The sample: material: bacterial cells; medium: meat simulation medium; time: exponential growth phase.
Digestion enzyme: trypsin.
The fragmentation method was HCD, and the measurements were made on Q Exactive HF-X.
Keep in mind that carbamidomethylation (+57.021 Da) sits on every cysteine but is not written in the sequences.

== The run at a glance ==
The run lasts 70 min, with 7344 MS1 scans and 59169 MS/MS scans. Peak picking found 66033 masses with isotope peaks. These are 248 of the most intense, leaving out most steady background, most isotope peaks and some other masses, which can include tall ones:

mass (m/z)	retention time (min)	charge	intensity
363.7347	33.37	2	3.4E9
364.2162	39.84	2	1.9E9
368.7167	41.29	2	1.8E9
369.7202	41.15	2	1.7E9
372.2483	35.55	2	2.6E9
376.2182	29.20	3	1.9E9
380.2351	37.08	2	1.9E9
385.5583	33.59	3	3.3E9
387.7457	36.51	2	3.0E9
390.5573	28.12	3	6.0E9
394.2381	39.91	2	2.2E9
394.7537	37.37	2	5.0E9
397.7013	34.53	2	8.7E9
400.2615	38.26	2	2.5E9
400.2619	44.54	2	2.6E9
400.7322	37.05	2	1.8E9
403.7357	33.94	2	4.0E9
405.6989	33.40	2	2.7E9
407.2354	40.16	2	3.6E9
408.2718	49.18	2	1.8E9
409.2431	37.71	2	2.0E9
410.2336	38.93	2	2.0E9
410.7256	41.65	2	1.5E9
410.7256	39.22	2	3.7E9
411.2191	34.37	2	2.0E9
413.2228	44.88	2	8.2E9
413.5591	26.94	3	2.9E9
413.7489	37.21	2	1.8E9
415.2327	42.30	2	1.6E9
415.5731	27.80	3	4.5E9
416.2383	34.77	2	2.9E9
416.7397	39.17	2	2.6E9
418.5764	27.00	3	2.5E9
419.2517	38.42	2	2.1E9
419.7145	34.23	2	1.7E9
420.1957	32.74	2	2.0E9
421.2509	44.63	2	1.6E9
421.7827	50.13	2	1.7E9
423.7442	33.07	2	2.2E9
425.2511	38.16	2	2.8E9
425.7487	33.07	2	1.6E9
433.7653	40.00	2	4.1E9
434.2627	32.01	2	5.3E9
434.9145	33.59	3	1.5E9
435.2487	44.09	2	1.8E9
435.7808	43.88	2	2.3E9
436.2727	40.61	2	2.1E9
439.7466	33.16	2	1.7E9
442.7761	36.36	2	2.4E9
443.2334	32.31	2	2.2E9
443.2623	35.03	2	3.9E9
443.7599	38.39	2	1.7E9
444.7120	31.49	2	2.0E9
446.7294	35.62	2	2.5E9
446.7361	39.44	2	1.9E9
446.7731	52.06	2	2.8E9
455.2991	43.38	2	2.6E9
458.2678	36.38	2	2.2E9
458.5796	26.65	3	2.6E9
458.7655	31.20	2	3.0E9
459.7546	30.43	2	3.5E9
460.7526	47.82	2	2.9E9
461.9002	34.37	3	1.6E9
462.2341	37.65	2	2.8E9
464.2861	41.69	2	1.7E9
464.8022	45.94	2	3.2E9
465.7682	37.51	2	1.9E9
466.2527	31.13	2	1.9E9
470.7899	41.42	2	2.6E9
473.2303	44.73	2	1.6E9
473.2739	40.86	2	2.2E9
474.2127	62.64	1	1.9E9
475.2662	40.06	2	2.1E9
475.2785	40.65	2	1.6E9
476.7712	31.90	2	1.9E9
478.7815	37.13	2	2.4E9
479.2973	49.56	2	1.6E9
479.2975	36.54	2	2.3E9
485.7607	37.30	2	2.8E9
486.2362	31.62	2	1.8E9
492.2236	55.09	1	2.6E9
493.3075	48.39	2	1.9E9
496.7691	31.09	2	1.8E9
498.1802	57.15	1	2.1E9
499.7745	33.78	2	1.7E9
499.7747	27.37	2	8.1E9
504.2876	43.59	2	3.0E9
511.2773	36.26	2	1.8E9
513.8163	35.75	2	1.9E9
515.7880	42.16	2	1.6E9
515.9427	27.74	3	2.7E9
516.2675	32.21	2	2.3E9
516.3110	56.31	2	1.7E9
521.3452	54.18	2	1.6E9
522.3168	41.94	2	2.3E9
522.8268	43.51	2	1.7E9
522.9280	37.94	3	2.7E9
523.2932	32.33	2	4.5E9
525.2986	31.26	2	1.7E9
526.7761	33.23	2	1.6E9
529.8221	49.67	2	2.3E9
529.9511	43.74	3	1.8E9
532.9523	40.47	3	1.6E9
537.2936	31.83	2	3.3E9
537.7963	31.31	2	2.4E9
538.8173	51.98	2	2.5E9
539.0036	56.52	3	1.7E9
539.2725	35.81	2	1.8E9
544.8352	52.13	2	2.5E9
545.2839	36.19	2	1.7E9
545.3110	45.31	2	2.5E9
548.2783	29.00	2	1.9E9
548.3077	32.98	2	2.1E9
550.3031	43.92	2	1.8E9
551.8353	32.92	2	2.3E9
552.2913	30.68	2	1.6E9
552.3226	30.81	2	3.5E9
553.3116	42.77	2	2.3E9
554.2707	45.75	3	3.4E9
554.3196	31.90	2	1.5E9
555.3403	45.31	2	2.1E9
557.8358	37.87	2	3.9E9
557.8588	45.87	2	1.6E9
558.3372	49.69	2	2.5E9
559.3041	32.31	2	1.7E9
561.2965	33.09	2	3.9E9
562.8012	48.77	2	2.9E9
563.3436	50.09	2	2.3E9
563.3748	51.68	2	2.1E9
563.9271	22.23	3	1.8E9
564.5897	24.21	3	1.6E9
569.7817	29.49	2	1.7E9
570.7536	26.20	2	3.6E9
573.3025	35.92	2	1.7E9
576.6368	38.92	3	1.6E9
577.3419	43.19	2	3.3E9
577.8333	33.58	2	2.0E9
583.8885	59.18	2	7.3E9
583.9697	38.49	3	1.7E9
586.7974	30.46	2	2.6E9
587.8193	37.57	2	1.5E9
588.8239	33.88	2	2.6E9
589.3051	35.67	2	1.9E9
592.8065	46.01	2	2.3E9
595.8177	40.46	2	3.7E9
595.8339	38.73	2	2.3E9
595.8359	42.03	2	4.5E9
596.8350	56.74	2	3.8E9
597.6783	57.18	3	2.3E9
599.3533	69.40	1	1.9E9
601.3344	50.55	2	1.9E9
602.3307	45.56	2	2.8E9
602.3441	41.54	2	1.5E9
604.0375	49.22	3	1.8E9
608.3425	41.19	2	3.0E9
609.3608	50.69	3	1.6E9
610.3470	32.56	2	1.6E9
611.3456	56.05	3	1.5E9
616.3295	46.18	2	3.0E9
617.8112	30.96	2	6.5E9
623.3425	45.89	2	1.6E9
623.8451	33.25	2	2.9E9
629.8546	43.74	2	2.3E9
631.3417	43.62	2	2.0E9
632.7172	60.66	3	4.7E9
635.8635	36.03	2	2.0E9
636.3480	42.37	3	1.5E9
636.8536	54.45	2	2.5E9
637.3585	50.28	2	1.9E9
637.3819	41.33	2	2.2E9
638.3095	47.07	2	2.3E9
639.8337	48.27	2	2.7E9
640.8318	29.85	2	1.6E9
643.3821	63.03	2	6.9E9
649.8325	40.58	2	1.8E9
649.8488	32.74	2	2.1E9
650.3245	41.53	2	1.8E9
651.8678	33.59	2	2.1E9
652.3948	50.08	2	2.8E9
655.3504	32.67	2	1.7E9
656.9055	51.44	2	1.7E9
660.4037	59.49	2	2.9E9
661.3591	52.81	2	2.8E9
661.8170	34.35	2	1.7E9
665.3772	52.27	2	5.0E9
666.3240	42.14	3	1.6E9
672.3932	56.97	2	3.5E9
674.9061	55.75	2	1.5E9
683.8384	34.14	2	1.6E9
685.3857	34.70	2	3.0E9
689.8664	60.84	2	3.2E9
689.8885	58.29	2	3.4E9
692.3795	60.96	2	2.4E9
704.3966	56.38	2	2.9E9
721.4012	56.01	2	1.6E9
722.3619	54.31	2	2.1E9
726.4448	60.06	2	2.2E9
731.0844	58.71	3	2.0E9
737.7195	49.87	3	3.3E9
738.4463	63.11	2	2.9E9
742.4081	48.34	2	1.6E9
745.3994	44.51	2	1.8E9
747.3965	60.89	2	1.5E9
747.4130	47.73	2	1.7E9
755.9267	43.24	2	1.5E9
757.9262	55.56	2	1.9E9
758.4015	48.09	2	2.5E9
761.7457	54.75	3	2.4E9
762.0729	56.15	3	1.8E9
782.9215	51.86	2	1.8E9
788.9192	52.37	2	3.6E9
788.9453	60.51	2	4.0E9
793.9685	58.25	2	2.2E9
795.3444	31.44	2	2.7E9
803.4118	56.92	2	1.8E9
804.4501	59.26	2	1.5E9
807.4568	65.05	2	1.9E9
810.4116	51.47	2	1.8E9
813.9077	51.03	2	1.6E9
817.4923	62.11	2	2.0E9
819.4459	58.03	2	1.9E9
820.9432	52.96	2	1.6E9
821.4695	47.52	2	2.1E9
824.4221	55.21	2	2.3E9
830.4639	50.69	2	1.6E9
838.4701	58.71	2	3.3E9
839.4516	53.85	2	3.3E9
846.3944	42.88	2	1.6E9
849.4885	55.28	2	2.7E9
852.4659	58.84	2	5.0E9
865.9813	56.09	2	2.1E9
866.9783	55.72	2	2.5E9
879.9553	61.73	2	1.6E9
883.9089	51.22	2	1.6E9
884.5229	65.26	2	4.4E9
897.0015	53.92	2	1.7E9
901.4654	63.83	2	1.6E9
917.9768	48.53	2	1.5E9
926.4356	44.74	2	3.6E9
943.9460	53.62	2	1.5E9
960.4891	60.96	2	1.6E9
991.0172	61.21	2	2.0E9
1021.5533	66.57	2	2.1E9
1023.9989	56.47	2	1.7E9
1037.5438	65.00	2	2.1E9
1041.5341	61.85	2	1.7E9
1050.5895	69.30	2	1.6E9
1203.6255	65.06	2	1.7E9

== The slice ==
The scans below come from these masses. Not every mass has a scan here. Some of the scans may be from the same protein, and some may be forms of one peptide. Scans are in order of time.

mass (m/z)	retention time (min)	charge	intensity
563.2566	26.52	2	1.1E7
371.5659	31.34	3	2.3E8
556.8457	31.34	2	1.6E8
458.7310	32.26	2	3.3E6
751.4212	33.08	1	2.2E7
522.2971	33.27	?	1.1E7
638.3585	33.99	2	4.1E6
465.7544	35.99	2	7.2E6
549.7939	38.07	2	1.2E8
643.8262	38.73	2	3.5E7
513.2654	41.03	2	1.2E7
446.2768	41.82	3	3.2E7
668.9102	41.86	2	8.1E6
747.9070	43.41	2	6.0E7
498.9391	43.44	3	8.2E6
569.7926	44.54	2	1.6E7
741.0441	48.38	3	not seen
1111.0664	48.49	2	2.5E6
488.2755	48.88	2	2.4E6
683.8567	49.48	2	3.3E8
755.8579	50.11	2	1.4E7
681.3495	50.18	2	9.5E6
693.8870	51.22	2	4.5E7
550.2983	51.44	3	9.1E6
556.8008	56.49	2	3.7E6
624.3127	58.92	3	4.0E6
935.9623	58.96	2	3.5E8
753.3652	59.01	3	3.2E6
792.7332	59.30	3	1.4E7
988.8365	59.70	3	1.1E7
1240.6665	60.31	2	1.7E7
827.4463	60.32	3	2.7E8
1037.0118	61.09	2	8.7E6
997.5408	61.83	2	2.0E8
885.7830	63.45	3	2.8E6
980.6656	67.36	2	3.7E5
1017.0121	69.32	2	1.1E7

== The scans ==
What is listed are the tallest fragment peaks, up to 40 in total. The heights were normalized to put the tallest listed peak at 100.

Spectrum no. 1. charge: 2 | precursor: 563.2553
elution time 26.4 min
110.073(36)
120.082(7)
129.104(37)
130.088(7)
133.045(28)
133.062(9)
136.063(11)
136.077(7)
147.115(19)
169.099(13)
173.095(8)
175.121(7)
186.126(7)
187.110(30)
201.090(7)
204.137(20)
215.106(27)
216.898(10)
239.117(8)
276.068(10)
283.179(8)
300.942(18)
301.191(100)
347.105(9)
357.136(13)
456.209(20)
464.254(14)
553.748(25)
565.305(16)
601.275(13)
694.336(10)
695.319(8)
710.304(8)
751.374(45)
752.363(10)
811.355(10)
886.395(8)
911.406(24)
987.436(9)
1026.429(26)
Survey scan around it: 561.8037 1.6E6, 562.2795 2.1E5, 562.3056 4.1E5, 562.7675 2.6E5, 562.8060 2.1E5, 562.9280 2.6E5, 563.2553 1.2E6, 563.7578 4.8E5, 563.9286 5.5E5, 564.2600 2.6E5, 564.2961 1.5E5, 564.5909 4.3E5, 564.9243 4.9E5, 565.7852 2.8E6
Ranking:
1. VDCGETYPGK	99%
Annotated peaks:
- 129.104: y1-H2O
- 130.088: y1-NH3
- 133.045: immonium C(cam)
- 136.077: immonium Y
- 147.115: y1
- 186.126: y2-H2O
- 187.110: a2
- 204.137: y2
- 215.106: b2
- 276.068: internal DC
- 283.179: y3-H2O
- 301.191: y3
- 347.105: internal CGE
- 456.209: y8^2
- 464.254: y4
- 565.305: y5
- 751.374: y7
- 911.406: y8
- 1026.429: y9

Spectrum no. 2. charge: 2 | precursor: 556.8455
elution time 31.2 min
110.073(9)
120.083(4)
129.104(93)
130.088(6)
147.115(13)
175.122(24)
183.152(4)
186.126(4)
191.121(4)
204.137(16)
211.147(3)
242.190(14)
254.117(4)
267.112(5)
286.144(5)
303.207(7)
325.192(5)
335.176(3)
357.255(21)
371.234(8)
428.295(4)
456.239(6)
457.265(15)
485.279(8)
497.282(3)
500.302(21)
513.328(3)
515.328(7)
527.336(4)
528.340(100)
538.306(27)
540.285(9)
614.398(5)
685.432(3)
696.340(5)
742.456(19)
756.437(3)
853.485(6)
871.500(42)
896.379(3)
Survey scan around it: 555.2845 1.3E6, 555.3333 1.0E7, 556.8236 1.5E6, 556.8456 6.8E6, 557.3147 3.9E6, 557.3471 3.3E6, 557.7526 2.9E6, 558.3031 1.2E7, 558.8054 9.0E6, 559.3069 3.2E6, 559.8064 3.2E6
Ranking:
1. LKEGAVSAPIK	99%
Annotated peaks:
- 129.104: y1-H2O
- 130.088: y1-NH3
- 147.115: y1
- 242.190: b2
- 357.255: y3
- 371.234: b3
- 428.295: y4
- 500.302: y10^2
- 515.328: y5
- 614.398: y6
- 685.432: y7
- 742.456: y8
- 756.437: b8
- 853.485: b9
- 871.500: y9

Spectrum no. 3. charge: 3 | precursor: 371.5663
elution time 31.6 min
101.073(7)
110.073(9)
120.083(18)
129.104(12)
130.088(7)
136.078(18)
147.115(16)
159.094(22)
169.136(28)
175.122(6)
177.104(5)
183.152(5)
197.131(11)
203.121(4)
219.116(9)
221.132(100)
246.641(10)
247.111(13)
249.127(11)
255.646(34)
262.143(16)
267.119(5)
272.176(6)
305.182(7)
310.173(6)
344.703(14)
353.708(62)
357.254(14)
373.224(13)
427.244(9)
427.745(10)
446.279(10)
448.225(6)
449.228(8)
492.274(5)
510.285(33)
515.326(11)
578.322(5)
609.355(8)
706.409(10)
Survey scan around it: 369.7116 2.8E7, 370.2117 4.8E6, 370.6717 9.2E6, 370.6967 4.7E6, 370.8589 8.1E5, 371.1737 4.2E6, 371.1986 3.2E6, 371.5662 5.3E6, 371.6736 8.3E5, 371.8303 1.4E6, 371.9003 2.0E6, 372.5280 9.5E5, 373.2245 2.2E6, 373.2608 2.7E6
Same neutral mass as scan 2, in a different charge state and at about the same time. The peaks in common include scan 2's y1, y3 and y5.
Ranking:
1. LKEGAVSAPIK	90%
Annotated peaks:
- 130.088: y1-NH3
- 147.115: y1
- 357.254: y3
- 427.244: b9^2
- 427.745: b9^2+i
- 515.326: y5

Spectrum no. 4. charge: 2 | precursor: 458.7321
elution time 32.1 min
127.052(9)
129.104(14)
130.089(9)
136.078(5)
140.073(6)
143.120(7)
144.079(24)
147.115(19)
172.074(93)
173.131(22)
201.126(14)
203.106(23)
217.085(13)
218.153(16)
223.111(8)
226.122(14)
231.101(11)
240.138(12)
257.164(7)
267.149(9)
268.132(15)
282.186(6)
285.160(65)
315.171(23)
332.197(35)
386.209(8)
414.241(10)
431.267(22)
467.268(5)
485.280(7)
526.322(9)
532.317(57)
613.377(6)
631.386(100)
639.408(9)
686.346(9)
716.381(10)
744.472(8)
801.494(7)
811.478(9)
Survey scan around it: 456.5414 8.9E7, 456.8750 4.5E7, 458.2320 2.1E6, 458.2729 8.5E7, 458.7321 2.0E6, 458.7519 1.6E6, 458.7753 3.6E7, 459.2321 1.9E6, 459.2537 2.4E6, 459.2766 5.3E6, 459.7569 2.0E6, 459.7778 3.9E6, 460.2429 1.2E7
Ranking:
1. TEAYYAAK	30%
Annotated peaks:
- 130.089: y1-NH3
- 136.078: immonium Y
- 147.115: y1
- 201.126: y2-NH3
- 203.106: a2
- 218.153: y2
- 231.101: b2
- 686.346: y6

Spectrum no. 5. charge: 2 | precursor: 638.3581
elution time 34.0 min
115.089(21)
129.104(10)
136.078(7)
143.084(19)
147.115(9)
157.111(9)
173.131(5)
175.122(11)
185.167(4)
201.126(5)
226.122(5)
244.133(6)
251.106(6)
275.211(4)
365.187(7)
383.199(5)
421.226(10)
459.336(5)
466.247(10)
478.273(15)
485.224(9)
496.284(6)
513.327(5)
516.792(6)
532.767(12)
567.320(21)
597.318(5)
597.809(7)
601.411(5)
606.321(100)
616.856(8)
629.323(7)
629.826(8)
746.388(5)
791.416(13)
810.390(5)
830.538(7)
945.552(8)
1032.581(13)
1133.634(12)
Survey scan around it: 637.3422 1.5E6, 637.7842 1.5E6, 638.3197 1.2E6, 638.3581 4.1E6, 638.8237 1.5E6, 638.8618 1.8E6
Ranking:
1. (+43.01)-VTSDTQAAALKK	85%
Annotated peaks:
- 115.089: a1
- 129.104: y1-H2O
- 143.084: b1
- 147.115: y1
- 226.122: b2-H2O
- 244.133: b2
- 275.211: y2
- 459.336: y4
- 516.792: y10^2
- 567.320: y11^2
- 601.411: y6
- 945.552: y9
- 1032.581: y10
- 1133.634: y11

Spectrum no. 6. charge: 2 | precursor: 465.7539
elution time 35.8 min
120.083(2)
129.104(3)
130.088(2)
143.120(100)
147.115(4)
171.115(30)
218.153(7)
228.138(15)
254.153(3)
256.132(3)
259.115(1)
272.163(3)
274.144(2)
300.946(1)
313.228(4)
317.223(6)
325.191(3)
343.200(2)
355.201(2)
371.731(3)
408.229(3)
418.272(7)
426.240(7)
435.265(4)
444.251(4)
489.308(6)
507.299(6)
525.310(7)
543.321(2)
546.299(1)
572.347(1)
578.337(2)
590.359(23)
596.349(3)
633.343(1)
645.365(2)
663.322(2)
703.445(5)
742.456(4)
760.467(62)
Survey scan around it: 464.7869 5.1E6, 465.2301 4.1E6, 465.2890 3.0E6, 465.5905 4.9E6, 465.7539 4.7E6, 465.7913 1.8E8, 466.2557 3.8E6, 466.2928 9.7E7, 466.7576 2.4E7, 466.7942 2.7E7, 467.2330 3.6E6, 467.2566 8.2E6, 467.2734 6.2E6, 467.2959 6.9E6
Ranking: no confident match

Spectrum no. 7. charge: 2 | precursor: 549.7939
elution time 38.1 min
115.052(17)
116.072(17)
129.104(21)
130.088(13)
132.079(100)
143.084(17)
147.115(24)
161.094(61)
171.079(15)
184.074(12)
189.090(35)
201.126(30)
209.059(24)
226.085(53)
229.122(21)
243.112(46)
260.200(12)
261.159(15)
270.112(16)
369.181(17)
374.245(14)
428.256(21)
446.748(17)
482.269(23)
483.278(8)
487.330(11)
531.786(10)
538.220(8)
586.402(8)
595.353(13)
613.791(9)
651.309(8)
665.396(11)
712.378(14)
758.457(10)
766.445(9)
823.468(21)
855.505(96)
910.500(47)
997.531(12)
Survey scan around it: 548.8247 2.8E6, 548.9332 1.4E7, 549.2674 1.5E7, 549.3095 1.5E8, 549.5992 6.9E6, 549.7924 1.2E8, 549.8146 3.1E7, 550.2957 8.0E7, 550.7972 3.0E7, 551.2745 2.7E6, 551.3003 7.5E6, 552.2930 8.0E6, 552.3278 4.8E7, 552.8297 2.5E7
Ranking:
1. TSSGTYEIIK	99%
Annotated peaks:
- 129.104: y1-H2O
- 130.088: y1-NH3
- 147.115: y1
- 161.094: a2
- 171.079: b2-H2O
- 189.090: b2
- 260.200: y2
- 446.748: y8-H2O^2
- 665.396: y5
- 766.445: y6
- 823.468: y7
- 910.500: y8
- 997.531: y9
Likely co-fragmented peptide: NQPGDVLLNK (2+), giving b2 243.112, y2 261.159, y3 374.245, y4 487.330, y5 586.402, y8 855.505

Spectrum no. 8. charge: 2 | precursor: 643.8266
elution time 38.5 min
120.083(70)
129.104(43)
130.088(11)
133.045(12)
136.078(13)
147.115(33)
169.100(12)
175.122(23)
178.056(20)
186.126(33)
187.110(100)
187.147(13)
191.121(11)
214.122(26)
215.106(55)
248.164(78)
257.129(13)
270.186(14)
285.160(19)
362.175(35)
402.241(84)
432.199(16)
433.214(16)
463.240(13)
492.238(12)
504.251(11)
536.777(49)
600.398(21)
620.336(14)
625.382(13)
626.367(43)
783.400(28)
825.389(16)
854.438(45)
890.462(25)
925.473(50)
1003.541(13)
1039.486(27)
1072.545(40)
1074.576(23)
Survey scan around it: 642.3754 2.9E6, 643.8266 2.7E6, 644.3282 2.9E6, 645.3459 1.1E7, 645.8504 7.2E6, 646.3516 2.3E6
Ranking:
1. DVFAAYKEDTK	99%
Annotated peaks:
- 120.083: immonium F
- 129.104: y1-H2O
- 130.088: y1-NH3
- 136.078: immonium Y
- 147.115: y1
- 187.110: a2
- 215.106: b2
- 248.164: y2
- 362.175: b3
- 433.214: b4
- 463.240: y8^2
- 492.238: y4
- 504.251: b5
- 536.777: y9^2
- 620.336: y5
- 783.400: y6
- 854.438: y7
- 925.473: y8
- 1039.486: b9
- 1072.545: y9

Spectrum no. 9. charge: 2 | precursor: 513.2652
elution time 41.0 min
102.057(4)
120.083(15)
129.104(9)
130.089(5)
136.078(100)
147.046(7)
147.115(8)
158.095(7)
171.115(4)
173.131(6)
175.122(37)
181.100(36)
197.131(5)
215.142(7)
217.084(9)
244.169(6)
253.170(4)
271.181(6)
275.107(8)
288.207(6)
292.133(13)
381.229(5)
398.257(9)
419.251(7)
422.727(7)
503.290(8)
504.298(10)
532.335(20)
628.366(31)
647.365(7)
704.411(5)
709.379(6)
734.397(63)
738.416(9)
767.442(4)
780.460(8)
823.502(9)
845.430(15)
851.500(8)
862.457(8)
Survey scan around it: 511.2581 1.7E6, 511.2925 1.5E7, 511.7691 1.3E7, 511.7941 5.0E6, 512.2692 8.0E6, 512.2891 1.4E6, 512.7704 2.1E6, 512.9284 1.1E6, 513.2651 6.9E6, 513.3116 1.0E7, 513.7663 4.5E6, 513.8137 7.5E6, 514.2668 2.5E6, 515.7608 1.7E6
Ranking:
1. YQSDLMIR	99%
Annotated peaks:
- 136.078: immonium Y
- 158.095: y1-NH3
- 175.122: y1
- 271.181: y2-NH3
- 275.107: b2-NH3
- 288.207: y2
- 292.133: b2
- 419.251: y3
- 422.727: y7-H2O^2
- 532.335: y4
- 647.365: y5
- 734.397: y6
- 845.430: y7-NH3
- 862.457: y7

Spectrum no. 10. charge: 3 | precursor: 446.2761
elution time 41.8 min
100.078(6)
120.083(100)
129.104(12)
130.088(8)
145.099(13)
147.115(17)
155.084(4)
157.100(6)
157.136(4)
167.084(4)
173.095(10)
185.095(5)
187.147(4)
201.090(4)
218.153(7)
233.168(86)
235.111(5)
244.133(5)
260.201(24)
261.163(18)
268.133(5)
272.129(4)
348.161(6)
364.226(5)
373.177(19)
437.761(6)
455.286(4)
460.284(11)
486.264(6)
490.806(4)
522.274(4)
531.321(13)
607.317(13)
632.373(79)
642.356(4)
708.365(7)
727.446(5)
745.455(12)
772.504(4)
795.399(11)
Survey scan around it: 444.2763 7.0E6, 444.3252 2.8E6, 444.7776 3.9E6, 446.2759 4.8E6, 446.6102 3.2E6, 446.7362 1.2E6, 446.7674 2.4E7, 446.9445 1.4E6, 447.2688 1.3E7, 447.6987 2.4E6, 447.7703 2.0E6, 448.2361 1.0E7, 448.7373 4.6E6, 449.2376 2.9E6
Ranking:
1. ATAIAHTNIALIK	99%
Annotated peaks:
- 129.104: y1-H2O
- 130.088: y1-NH3
- 145.099: a2
- 147.115: y1
- 155.084: b2-H2O
- 173.095: b2
- 187.147: y3^2
- 244.133: b3
- 260.201: y2
- 455.286: y8^2
- 490.806: y9^2
- 772.504: y7
Likely co-fragmented peptide: FLTAAEIK (2+), giving b2 261.163, y4 460.284, y5 531.321, y6 632.373, y7 745.455

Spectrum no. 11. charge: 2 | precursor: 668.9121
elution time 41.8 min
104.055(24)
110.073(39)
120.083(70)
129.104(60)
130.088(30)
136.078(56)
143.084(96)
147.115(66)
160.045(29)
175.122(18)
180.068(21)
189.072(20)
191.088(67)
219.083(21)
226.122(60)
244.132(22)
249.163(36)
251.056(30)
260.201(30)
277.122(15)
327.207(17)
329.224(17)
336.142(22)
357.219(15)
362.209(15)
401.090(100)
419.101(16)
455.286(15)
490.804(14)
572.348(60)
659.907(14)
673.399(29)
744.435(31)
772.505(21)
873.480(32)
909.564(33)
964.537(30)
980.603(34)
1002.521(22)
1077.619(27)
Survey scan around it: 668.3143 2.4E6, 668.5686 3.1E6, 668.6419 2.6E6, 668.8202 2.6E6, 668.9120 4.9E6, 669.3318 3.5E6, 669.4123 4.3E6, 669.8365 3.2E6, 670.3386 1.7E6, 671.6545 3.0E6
Same neutral mass as scan 10, in a different charge state and at about the same time. Recurring here: that scan's b3, y1, y2, y7, y8^2 and y9^2.
Ranking:
1. ATAIAHTNIALIK	95%
Annotated peaks:
- 110.073: immonium H
- 129.104: y1-H2O
- 130.088: y1-NH3
- 147.115: y1
- 226.122: b3-H2O
- 244.132: b3
- 260.201: y2
- 329.224: a4
- 357.219: b4
- 455.286: y8^2
- 490.804: y9^2
- 659.907: prec-H2O^2
- 772.505: y7
- 909.564: y8
- 964.537: b10
- 980.603: y9
- 1077.619: b11
Likely co-fragmented peptide: MGFEEATPIQSK (2+), giving b2 189.072, b3 336.142, y3 362.209, y5 572.348, y6 673.399, y7 744.435, y8 873.480, y9 1002.521

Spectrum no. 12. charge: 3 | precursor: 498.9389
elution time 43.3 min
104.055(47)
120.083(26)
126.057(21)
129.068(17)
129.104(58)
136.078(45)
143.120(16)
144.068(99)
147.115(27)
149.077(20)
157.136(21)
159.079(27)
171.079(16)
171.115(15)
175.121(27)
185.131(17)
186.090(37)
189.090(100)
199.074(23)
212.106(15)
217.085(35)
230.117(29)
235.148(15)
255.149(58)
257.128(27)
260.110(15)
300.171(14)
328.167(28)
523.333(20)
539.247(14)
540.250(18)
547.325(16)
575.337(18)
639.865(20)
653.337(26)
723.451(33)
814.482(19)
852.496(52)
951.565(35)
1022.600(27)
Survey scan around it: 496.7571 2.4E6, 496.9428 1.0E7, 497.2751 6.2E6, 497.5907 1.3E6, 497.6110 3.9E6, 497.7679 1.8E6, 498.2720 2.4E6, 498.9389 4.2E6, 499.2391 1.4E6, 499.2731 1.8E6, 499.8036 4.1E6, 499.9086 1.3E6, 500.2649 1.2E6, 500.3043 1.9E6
Ranking:
1. DTGGAAAVESLTFKK	99%
Annotated peaks:
- 120.083: immonium F
- 129.104: y1-H2O
- 147.115: y1
- 186.090: internal GGA
- 189.090: a2
- 199.074: b2-H2O
- 217.085: b2
- 257.128: internal GGAA
- 523.333: y4
- 547.325: y10^2
- 639.865: y13^2
- 723.451: y6
- 852.496: y7
- 951.565: y8
- 1022.600: y9

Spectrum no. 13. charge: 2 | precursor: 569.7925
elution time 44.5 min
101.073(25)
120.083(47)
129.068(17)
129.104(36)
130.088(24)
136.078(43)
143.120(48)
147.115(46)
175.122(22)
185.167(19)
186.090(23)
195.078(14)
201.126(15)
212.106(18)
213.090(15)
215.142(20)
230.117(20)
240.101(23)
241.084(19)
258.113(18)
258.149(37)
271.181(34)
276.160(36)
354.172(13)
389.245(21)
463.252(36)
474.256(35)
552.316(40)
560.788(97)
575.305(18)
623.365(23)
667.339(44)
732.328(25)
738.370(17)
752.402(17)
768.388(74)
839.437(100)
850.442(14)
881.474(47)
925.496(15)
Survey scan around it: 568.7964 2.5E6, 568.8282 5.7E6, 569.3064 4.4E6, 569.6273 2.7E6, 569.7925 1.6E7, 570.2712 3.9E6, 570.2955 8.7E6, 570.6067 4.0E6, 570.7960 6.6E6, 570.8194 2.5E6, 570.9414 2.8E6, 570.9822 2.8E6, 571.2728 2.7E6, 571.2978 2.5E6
Ranking:
1. QELTDYLEK	99%
Annotated peaks:
- 101.073: a1
- 129.104: y1-H2O
- 130.088: y1-NH3
- 136.078: immonium Y
- 147.115: y1
- 215.142: internal LT
- 230.117: a2
- 240.101: b2-H2O
- 241.084: b2-NH3
- 258.113: b2
- 258.149: y2-H2O
- 276.160: y2
- 354.172: b3-NH3
- 389.245: y3
- 552.316: y4
- 560.788: prec-H2O^2
- 667.339: y5
- 732.328: b6-H2O
- 768.388: y6
- 881.474: y7

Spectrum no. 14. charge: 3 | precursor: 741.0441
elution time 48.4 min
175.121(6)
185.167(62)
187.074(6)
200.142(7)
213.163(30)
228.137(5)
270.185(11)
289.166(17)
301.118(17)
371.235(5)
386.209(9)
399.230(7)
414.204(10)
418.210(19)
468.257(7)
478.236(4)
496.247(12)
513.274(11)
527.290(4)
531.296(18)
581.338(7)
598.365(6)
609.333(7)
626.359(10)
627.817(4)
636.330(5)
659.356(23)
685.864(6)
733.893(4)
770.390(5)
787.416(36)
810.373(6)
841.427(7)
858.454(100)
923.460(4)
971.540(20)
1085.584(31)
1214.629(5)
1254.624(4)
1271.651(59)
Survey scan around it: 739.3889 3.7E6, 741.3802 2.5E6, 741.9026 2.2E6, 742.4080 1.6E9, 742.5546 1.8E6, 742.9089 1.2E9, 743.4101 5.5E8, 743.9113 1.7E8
Ranking:
1. NLSNHTVFLSNALDYQQEK	60%
Annotated peaks:
- 200.142: a2
- 228.137: b2
- 386.209: y3-H2O
- 810.373: y6
- 923.460: y7

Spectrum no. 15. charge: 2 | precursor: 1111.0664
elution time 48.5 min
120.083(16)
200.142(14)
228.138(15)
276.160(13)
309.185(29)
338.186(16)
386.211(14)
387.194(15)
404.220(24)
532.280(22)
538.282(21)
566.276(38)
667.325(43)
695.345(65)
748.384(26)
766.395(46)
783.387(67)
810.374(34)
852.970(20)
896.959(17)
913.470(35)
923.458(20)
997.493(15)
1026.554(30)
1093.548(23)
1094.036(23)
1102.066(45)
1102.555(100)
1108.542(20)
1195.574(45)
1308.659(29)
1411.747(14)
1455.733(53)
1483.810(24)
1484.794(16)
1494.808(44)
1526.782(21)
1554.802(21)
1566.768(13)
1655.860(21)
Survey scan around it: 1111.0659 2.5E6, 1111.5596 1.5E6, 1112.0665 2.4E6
Ranking:
1. NLSNHTVFLSNALDYQQEK	99%
Annotated peaks:
- 120.083: immonium F
- 200.142: a2
- 228.138: b2
- 276.160: y2
- 338.186: internal HTV
- 386.211: y3-H2O
- 387.194: y3-NH3
- 404.220: y3
- 532.280: y4
- 538.282: a5
- 566.276: b5
- 667.325: b6
- 695.345: y5
- 748.384: b7-H2O
- 766.395: b7
- 810.374: y6
- 896.959: y15^2
- 913.470: b8
- 923.458: y7
- 997.493: y17^2
- 1026.554: b9
- 1102.066: prec-H2O^2
- 1102.555: prec-NH3^2
- 1108.542: y9
- 1195.574: y10
- 1308.659: y11
- 1411.747: b13
- 1455.733: y12
- 1526.782: b14
- 1554.802: y13
- 1655.860: y14

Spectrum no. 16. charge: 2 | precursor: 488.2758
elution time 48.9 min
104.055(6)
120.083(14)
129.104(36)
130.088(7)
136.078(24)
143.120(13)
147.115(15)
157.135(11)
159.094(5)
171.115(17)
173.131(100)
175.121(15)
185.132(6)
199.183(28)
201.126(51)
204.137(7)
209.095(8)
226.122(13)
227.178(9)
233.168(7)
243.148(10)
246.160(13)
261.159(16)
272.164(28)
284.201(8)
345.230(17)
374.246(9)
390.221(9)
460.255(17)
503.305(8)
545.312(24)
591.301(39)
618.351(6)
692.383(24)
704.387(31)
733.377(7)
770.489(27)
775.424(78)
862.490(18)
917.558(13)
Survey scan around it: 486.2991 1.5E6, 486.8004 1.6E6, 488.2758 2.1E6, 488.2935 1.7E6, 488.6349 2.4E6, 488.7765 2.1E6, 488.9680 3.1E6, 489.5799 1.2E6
Ranking:
1. SLALMDAVR	99%
Annotated peaks:
- 104.055: immonium M
- 143.120: internal AV-CO
- 157.135: internal LA-CO
- 171.115: internal AV
- 173.131: a2
- 175.121: y1
- 185.132: internal LA
- 201.126: b2
- 272.164: b3
- 345.230: y3
- 460.255: y4
- 591.301: y5
- 704.387: y6
- 775.424: y7

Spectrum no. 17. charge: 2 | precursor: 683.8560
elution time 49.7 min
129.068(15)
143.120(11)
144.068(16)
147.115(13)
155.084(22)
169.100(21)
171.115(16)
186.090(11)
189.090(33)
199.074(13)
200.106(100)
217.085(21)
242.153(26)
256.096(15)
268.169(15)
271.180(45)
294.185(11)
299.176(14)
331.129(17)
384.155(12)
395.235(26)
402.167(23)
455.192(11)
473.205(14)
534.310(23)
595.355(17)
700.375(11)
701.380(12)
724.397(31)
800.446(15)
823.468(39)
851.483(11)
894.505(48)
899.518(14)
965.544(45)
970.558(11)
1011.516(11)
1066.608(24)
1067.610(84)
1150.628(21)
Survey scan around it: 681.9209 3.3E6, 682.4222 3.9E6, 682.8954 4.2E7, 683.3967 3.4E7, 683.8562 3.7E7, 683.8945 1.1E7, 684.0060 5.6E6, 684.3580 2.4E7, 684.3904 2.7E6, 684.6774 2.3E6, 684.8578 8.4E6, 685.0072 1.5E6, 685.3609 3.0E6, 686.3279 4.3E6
Relative to scan 12, this peptide measures about 128.10 Da lighter. Shared peaks include scan 12's b2 and y1. Shifted by that mass: scan 12's y4 to 395.235 (y3 here), y6 to 595.355 (y5 here), y7 to 724.397 (y6 here), y8 to 823.468 (y7 here), y9 to 894.505 (y8 here).
Ranking:
1. DTGGAAAVESLTFK	99%
Annotated peaks:
- 129.068: internal GA
- 143.120: internal AV-CO
- 147.115: y1
- 171.115: internal AV
- 186.090: internal GGA
- 189.090: a2
- 199.074: b2-H2O
- 200.106: internal GAA
- 217.085: b2
- 242.153: internal AAV
- 256.096: b3-H2O
- 294.185: y2
- 331.129: b4
- 384.155: b5-H2O
- 395.235: y3
- 402.167: b5
- 455.192: b6-H2O
- 473.205: b6
- 595.355: y5
- 724.397: y6
- 823.468: y7
- 894.505: y8
- 965.544: y9
- 1150.628: y12

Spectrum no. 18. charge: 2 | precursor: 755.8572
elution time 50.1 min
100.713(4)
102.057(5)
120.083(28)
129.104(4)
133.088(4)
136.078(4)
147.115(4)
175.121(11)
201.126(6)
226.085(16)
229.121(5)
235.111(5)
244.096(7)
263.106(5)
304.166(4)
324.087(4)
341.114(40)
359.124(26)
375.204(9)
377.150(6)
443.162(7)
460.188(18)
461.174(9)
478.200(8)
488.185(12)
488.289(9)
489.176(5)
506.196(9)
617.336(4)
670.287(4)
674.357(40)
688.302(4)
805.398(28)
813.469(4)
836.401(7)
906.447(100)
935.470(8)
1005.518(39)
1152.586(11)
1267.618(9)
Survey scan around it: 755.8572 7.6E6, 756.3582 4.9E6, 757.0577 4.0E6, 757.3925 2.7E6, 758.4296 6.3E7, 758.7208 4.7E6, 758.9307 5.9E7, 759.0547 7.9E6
Ranking:
1. ENDFVTMGEIAER	99%
Annotated peaks:
- 102.057: a1
- 120.083: immonium F
- 175.121: y1
- 201.126: internal VT
- 226.085: b2-H2O
- 235.111: internal DF-CO
- 244.096: b2
- 263.106: internal DF
- 304.166: y2
- 341.114: b3-H2O
- 359.124: b3
- 375.204: y3
- 377.150: internal NDF
- 478.200: a4
- 488.185: b4-H2O
- 488.289: y4
- 506.196: b4
- 617.336: y5
- 674.357: y6
- 688.302: b6-H2O
- 805.398: y7
- 906.447: y8
- 1005.518: y9
- 1152.586: y10
- 1267.618: y11

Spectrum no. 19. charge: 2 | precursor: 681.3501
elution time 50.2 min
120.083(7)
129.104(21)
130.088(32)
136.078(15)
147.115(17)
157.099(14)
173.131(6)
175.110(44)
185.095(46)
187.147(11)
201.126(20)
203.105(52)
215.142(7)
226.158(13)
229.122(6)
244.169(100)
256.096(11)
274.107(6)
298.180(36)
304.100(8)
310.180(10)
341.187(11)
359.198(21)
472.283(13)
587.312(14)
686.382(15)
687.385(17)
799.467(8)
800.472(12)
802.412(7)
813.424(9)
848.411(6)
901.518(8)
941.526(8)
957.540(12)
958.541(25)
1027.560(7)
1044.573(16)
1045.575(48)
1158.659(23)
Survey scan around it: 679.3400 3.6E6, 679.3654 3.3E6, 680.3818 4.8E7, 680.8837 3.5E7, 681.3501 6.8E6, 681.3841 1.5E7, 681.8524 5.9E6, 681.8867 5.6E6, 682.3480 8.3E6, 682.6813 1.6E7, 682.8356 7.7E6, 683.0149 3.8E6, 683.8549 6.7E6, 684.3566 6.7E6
Ranking:
1. DSAFKDVFAAYK	90%
Annotated peaks:
- 120.083: immonium F
- 129.104: y1-H2O
- 130.088: y1-NH3
- 136.078: immonium Y
- 147.115: y1
- 256.096: b3-H2O
- 274.107: b3
- 310.180: y2
- 341.187: y6-NH3^2
- 813.424: y7
- 941.526: y8

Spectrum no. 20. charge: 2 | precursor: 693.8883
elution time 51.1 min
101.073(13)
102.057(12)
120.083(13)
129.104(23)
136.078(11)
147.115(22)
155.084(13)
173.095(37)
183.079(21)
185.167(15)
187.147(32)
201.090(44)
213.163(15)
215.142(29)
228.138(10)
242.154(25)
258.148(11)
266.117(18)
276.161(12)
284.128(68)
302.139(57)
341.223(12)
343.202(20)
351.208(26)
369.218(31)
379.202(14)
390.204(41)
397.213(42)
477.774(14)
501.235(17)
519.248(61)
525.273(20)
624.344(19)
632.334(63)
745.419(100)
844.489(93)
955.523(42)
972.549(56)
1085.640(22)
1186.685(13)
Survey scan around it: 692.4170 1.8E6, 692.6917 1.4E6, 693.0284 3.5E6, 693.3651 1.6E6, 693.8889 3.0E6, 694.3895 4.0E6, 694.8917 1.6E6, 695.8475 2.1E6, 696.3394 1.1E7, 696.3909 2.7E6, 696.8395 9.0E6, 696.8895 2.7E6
Ranking:
1. EATLQVLIENEK	99%
Annotated peaks:
- 101.073: immonium Q
- 102.057: a1
- 129.104: y1-H2O
- 147.115: y1
- 173.095: a2
- 183.079: b2-H2O
- 185.167: internal VL-CO
- 187.147: internal TL-CO
- 201.090: b2
- 213.163: internal VL
- 215.142: internal TL
- 228.138: internal QV
- 242.154: internal LQ
- 258.148: y2-H2O
- 276.161: y2
- 284.128: b3-H2O
- 302.139: b3
- 341.223: internal LQV
- 343.202: internal TLQ
- 390.204: y3
- 397.213: b4-H2O
- 477.774: y8-H2O^2
- 501.235: y4-H2O
- 519.248: y4
- 525.273: b5-H2O
- 624.344: b6-H2O
- 632.334: y5
- 745.419: y6
- 844.489: y7
- 955.523: y8-NH3
- 972.549: y8
- 1085.640: y9
- 1186.685: y10

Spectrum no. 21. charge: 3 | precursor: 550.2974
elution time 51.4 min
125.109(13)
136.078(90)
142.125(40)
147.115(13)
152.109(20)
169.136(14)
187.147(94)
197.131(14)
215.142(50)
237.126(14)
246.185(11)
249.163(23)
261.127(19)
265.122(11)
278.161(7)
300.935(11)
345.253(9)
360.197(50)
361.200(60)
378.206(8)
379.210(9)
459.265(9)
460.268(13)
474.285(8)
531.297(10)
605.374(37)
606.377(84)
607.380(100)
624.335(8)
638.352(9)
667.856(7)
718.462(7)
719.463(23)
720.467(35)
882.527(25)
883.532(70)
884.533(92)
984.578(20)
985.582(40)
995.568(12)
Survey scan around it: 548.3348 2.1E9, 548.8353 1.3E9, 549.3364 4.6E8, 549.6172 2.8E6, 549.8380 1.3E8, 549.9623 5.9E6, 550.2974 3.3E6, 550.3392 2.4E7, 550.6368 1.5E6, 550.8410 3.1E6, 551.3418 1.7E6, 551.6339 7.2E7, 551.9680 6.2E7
Ranking:
1. EALSWDIGQFKPTR selected as M+1	60%
Annotated peaks:
- 531.297: y9^2
- 624.335: y10^2
- 667.856: y11^2

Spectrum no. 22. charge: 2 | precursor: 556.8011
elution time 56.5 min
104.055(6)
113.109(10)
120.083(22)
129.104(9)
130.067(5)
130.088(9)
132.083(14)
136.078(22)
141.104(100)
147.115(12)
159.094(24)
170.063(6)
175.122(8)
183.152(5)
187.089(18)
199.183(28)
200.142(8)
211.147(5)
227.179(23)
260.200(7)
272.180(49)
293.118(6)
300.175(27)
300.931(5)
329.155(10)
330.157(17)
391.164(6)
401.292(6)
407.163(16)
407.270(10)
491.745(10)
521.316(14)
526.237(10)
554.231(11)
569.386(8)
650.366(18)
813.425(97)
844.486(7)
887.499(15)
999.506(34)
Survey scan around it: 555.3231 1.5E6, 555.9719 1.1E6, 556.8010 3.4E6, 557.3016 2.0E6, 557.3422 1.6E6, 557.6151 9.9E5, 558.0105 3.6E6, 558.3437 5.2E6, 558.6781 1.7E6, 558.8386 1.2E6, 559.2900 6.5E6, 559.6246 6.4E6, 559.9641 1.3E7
Ranking:
1. IWYENFLK	99%
Annotated peaks:
- 120.083: immonium F
- 129.104: y1-H2O
- 130.088: y1-NH3
- 136.078: immonium Y
- 147.115: y1
- 159.094: immonium W
- 260.200: y2
- 272.180: a2
- 293.118: internal YE
- 300.175: b2
- 391.164: internal ENF
- 407.163: internal YEN
- 407.270: y3
- 491.745: y7-NH3^2
- 521.316: y4
- 554.231: internal YENF
- 650.366: y5
- 813.425: y6
- 999.506: y7

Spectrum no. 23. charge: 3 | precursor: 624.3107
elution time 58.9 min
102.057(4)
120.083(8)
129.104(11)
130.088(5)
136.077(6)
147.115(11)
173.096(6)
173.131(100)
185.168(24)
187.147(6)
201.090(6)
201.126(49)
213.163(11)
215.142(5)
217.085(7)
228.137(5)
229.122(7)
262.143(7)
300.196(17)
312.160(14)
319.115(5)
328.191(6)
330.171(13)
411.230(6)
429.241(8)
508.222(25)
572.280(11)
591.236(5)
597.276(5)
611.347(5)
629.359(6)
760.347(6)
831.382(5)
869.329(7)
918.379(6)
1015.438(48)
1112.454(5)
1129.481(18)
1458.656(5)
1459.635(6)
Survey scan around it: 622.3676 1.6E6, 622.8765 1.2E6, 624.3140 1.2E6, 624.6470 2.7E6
Ranking:
1. AEPLSVTAAEAAYGDMFK	90%
Annotated peaks:
- 102.057: immonium E
- 120.083: immonium F
- 129.104: y1-H2O
- 130.088: y1-NH3
- 136.077: immonium Y
- 147.115: y1
- 173.096: a2
- 201.090: b2
- 411.230: b4
- 597.276: y5
- 760.347: y6
- 831.382: y7

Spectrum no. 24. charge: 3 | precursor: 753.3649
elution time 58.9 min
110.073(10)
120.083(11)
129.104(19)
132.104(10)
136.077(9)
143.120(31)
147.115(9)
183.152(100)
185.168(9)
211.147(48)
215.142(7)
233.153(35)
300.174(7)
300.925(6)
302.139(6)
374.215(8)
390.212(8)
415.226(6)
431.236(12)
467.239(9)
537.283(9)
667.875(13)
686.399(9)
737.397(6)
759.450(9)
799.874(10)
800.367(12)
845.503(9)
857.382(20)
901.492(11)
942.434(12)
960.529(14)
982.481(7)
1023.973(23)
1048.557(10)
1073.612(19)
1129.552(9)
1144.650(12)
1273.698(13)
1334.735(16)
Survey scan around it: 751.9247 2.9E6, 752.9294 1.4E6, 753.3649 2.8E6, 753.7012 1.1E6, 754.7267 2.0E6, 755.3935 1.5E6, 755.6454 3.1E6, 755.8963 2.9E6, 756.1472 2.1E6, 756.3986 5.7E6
Ranking: unassigned

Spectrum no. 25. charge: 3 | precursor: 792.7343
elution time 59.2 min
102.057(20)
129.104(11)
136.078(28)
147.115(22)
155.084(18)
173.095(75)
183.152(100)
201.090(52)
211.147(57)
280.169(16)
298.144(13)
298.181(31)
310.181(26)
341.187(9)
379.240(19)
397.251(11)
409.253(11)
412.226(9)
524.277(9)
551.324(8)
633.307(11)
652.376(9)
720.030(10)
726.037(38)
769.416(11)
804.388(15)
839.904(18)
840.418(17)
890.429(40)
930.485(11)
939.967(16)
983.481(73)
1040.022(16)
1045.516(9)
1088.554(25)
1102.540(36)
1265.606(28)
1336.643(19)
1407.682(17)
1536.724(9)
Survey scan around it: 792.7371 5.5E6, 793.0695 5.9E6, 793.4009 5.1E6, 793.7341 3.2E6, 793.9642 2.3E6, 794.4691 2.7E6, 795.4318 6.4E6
Against scan 23, this peptide measures about 505.27 Da heavier. Shared peaks include that scan's b2 and y1. Shifted by that mass: scan 23's y5 to 1102.540 (y9 here), y6 to 1265.606 (y10 here), y7 to 1336.643 (y11 here).
Ranking:
1. AEPLSVTAAEAAYGDMFKDVYK	99%
Annotated peaks:
- 102.057: immonium E
- 129.104: y1-H2O
- 136.078: immonium Y
- 147.115: y1
- 173.095: a2
- 183.152: internal PL-CO
- 201.090: b2
- 211.147: internal PL
- 280.169: internal PLS-H2O
- 298.144: b3
- 298.181: internal PLS
- 310.181: y2
- 397.251: internal PLSV
- 409.253: y3
- 524.277: y4
- 633.307: y10^2
- 652.376: y5
- 726.037: y20^3
- 769.416: b8
- 804.388: y14^2
- 839.904: y15^2
- 890.429: y16^2
- 930.485: y7
- 939.967: y17^2
- 983.481: y18^2
- 1040.022: y19^2
- 1045.516: y8
- 1088.554: y20^2
- 1102.540: y9
- 1265.606: y10
- 1336.643: y11
- 1407.682: y12
- 1536.724: y13

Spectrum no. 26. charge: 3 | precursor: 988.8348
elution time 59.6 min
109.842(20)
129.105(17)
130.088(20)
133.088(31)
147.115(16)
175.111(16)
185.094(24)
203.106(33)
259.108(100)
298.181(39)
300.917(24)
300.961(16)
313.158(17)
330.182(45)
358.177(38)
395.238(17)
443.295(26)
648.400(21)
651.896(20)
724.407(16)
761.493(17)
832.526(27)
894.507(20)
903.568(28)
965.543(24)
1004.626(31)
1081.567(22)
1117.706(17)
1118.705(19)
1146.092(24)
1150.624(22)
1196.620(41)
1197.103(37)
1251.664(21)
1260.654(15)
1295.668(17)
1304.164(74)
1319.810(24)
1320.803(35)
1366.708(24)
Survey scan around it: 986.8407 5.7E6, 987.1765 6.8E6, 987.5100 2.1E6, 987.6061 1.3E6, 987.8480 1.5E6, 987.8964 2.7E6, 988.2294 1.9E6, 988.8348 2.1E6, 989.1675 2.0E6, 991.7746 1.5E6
Against scan 17, the neutral mass is about 1597.79 Da heavier. The peaks in common include that scan's y1, y3, y6, y8, y9 and y12.
Ranking:
1. SGNVSQTELYDYLKDTGGAAAVESLTFK	90%
Annotated peaks:
- 129.105: y1-H2O
- 130.088: y1-NH3
- 147.115: y1
- 259.108: b3
- 298.181: y5^2
- 330.182: a4
- 358.177: b4
- 395.238: y3
- 724.407: y6
- 894.507: y8
- 965.543: y9
- 1081.567: y20^2
- 1146.092: y21^2
- 1150.624: y12
- 1196.620: y22^2
- 1251.664: y13
- 1260.654: y23^2
- 1304.164: y24^2
- 1366.708: y14

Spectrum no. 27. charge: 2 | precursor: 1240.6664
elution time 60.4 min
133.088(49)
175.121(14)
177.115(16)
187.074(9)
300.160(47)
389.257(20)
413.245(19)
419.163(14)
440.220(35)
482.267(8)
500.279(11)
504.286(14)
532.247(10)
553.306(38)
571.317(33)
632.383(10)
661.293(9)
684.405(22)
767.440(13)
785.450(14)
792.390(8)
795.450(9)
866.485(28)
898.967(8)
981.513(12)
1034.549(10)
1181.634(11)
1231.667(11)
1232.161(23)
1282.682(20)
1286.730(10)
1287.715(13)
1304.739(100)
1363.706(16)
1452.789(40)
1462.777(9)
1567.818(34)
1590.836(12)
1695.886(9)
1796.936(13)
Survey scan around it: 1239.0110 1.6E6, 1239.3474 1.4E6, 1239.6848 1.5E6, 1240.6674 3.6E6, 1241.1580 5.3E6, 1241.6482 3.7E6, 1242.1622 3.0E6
Ranking:
1. DALLSALTQN(+0.98)GITSIDAYKDTLR	99%
Annotated peaks:
- 175.121: y1
- 187.074: b2
- 300.160: b3
- 389.257: y3
- 413.245: b4
- 482.267: b5-H2O
- 500.279: b5
- 504.286: y4
- 553.306: b6-H2O
- 571.317: b6
- 632.383: y5
- 684.405: b7
- 767.440: b8-H2O
- 785.450: b8
- 795.450: y6
- 866.485: y7
- 898.967: y16^2
- 981.513: y8
- 1034.549: y19^2
- 1181.634: y10
- 1231.667: prec-H2O^2
- 1232.161: prec-NH3^2
- 1282.682: y11
- 1452.789: y13
- 1567.818: y14
- 1695.886: y15
- 1796.936: y16

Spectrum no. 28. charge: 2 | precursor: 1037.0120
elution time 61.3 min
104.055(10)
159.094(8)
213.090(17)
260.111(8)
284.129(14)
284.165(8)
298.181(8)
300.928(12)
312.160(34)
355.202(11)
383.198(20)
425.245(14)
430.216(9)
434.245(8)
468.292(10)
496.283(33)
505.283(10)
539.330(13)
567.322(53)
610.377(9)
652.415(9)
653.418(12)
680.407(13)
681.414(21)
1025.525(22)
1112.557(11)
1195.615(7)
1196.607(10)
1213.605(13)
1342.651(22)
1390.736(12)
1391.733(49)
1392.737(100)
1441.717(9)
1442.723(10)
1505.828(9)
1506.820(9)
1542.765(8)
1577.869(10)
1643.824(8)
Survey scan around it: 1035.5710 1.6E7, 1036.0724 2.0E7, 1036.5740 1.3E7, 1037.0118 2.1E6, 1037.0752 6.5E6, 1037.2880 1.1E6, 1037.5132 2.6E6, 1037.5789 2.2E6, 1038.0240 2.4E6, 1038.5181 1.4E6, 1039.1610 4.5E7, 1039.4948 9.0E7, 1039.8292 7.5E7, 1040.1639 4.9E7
Ranking:
1. LGMQTTVETSPFFEAWTK	90%
Annotated peaks:
- 104.055: immonium M
- 159.094: immonium W
- 430.216: b4
- 434.245: y3
- 505.283: y4
- 1025.525: y8
- 1112.557: y9
- 1213.605: y10
- 1342.651: y11
- 1441.717: y12
- 1442.723: y12+i
- 1542.765: y13
- 1643.824: y14
Likely co-fragmented peptide: APDVLAIPVGNAGNITAYWK (2+), giving b3 284.129, b4 383.198, b5 496.283, b6 567.322, b7 680.407, y13 1390.736

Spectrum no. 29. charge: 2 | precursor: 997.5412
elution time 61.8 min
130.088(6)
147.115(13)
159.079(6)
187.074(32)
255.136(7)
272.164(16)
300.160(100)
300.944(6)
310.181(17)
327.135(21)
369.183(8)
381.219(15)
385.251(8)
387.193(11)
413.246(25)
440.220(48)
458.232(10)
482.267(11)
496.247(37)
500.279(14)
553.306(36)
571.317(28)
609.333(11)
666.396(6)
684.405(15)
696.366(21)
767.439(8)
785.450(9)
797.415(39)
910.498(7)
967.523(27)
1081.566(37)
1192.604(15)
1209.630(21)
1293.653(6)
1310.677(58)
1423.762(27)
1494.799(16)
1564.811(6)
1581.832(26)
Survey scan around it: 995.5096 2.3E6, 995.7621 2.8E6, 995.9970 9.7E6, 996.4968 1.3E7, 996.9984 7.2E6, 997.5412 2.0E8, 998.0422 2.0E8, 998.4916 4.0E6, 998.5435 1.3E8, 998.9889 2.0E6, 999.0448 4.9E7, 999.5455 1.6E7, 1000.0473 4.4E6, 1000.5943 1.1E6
Relative to scan 27, this peptide measures about 486.25 Da lighter. Recurring here: scan 27's b2, b3, b4, b5, b6, b7 and b8. Moved by the same mass: scan 27's y14 to 1081.566 (y10 here), y15 to 1209.630 (y11 here), y16 to 1310.677 (y12 here).
Ranking:
1. DALLSALTQNGITSIDAYK	99%
Annotated peaks:
- 130.088: y1-NH3
- 147.115: y1
- 159.079: a2
- 187.074: b2
- 272.164: a3
- 300.160: b3
- 310.181: y2
- 381.219: y3
- 385.251: a4
- 387.193: internal SIDA
- 413.246: b4
- 482.267: b5-H2O
- 496.247: y4
- 500.279: b5
- 553.306: b6-H2O
- 571.317: b6
- 609.333: y5
- 666.396: b7-H2O
- 684.405: b7
- 696.366: y6
- 767.439: b8-H2O
- 785.450: b8
- 797.415: y7
- 910.498: y8
- 967.523: y9
- 1081.566: y10
- 1192.604: y11-NH3
- 1209.630: y11
- 1293.653: y12-NH3
- 1310.677: y12
- 1423.762: y13
- 1494.799: y14
- 1564.811: y15-NH3
- 1581.832: y15

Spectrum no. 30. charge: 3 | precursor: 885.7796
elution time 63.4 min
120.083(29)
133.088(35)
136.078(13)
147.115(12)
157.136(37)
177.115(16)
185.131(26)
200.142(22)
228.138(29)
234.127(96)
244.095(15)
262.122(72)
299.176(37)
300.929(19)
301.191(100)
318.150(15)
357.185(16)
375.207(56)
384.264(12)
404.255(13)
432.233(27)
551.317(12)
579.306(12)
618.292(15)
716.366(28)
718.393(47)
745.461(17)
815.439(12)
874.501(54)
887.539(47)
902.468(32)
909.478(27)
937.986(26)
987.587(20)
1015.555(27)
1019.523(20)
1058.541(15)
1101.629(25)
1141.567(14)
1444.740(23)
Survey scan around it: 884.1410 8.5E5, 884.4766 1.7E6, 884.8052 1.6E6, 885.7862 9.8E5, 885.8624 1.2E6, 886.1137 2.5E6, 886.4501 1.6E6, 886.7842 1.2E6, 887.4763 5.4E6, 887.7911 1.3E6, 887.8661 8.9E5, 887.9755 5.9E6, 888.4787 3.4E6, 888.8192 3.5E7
Ranking:
1. NFLNEYGPYLSDNILSVHFMPGK	99%
Annotated peaks:
- 120.083: immonium F
- 136.078: immonium Y
- 147.115: y1
- 200.142: internal LN-CO
- 228.138: internal LN
- 234.127: a2
- 244.095: internal NE
- 262.122: b2
- 301.191: y3
- 318.150: internal YGP
- 375.207: b3
- 432.233: y4
- 579.306: y5
- 618.292: b5
- 716.366: y6
- 815.439: y7
- 902.468: y8
- 909.478: y16^2
- 937.986: y17^2
- 1015.555: y9
- 1019.523: y18^2
- 1444.740: y13

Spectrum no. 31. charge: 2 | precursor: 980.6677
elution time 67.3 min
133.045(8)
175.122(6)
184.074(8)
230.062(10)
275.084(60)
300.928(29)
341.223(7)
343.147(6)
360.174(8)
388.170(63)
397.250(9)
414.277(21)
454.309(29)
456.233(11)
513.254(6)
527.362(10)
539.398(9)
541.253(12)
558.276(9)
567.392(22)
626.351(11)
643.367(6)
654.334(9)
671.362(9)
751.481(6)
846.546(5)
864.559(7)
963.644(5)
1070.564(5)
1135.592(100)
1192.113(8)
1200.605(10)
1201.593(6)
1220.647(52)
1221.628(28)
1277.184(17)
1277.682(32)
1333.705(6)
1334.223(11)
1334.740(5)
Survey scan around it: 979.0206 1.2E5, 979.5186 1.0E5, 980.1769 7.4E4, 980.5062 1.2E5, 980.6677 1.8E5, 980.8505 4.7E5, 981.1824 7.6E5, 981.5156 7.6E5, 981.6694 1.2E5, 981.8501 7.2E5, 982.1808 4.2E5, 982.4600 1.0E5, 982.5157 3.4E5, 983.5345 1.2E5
Ranking: unassigned

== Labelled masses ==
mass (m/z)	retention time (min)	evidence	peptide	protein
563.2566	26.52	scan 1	VDCGETYPGK	Histidinol-phosphatase (A0A1D2L3L4)
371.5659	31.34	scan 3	LKEGAVSAPIK	peptidylprolyl isomerase (A0A1D2KYS8)
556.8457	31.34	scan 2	LKEGAVSAPIK	peptidylprolyl isomerase (A0A1D2KYS8)
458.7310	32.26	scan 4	TEAYYAAK (only a guess)	peptidylprolyl isomerase (A0A1D2KYS8), if the peptide is right
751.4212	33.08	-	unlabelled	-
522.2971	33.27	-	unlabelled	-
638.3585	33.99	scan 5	(+43.01)-VTSDTQAAALKK	peptidylprolyl isomerase (A0A1D2KYS8)
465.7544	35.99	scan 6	unlabelled	-
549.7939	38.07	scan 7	TSSGTYEIIK	peptidylprolyl isomerase (A0A1D2KYS8)
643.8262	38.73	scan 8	DVFAAYKEDTK	peptidylprolyl isomerase (A0A1D2KYS8)
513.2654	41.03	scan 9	YQSDLMIR	Histidinol-phosphatase (A0A1D2L3L4)
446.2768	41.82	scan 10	ATAIAHTNIALIK	mvd
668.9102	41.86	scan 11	ATAIAHTNIALIK	mvd
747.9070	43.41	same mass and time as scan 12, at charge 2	DTGGAAAVESLTFKK	peptidylprolyl isomerase (A0A1D2KYS8)
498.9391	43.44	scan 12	DTGGAAAVESLTFKK	peptidylprolyl isomerase (A0A1D2KYS8)
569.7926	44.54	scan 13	QELTDYLEK	Uncharacterized protein (A0A1D2KWW3)
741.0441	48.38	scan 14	NLSNHTVFLSNALDYQQEK (uncertain)	Uncharacterized protein (A0A1D2KWW3), if the peptide is right
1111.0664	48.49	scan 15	NLSNHTVFLSNALDYQQEK	Uncharacterized protein (A0A1D2KWW3)
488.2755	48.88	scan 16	SLALMDAVR	mvd
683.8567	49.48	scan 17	DTGGAAAVESLTFK	peptidylprolyl isomerase (A0A1D2KYS8)
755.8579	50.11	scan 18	ENDFVTMGEIAER	mvd
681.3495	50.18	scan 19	DSAFKDVFAAYK	peptidylprolyl isomerase (A0A1D2KYS8)
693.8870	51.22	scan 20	EATLQVLIENEK	fur
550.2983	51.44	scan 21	EALSWDIGQFKPTR selected as M+1 (uncertain)	Histidinol-phosphatase (A0A1D2L3L4), if the peptide is right
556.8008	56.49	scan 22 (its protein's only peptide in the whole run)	IWYENFLK	Uncharacterized protein (A0A1D2LTE6) (rests on one peptide)
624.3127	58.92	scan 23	AEPLSVTAAEAAYGDMFK	peptidylprolyl isomerase (A0A1D2KYS8)
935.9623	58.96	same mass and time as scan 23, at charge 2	AEPLSVTAAEAAYGDMFK	peptidylprolyl isomerase (A0A1D2KYS8)
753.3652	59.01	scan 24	unlabelled	-
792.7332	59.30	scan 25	AEPLSVTAAEAAYGDMFKDVYK	peptidylprolyl isomerase (A0A1D2KYS8)
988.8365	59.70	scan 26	SGNVSQTELYDYLKDTGGAAAVESLTFK	peptidylprolyl isomerase (A0A1D2KYS8)
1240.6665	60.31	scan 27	DALLSALTQN(+0.98)GITSIDAYKDTLR	peptidylprolyl isomerase (A0A1D2KYS8)
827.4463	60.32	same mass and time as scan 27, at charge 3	DALLSALTQN(+0.98)GITSIDAYKDTLR	peptidylprolyl isomerase (A0A1D2KYS8)
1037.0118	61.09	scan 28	LGMQTTVETSPFFEAWTK	mvd
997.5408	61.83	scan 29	DALLSALTQNGITSIDAYK	peptidylprolyl isomerase (A0A1D2KYS8)
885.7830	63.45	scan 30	NFLNEYGPYLSDNILSVHFMPGK	Histidinol-phosphatase (A0A1D2L3L4)
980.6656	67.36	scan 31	unlabelled	-
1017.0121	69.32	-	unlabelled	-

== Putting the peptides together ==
- Scans 1, 9 and 30: 3 peptides of Histidinol-phosphatase (CNY62_10900, A0A1D2L3L4). These scans cover residues 82-89, 106-128 and 231-240 of its 277 residues. Scan 21 may belong here too.
- Scans 2, 3, 5, 7, 8, 12, 17, 19, 23, 25, 26, 27 and 29: 12 peptides of peptidylprolyl isomerase (BTBSAS_90081, A0A1D2KYS8). These scans cover residues 39-67, 97-119, 197-239, 265-276 and 287-302 of its 305 residues. Scan 4 may belong here too.
- Scans 10, 11, 16, 18 and 28: 4 peptides of diphosphomevalonate decarboxylase (mvd, A0A2X0QLN4). These scans cover residues 3-15, 190-207, 222-234 and 257-265 of its 322 residues.
- Scans 13 and 15: 2 peptides of Uncharacterized protein (BTBSAS_260012, A0A1D2KWW3). These scans cover residues 4-31 of its 101 residues. Scan 14 may belong here too.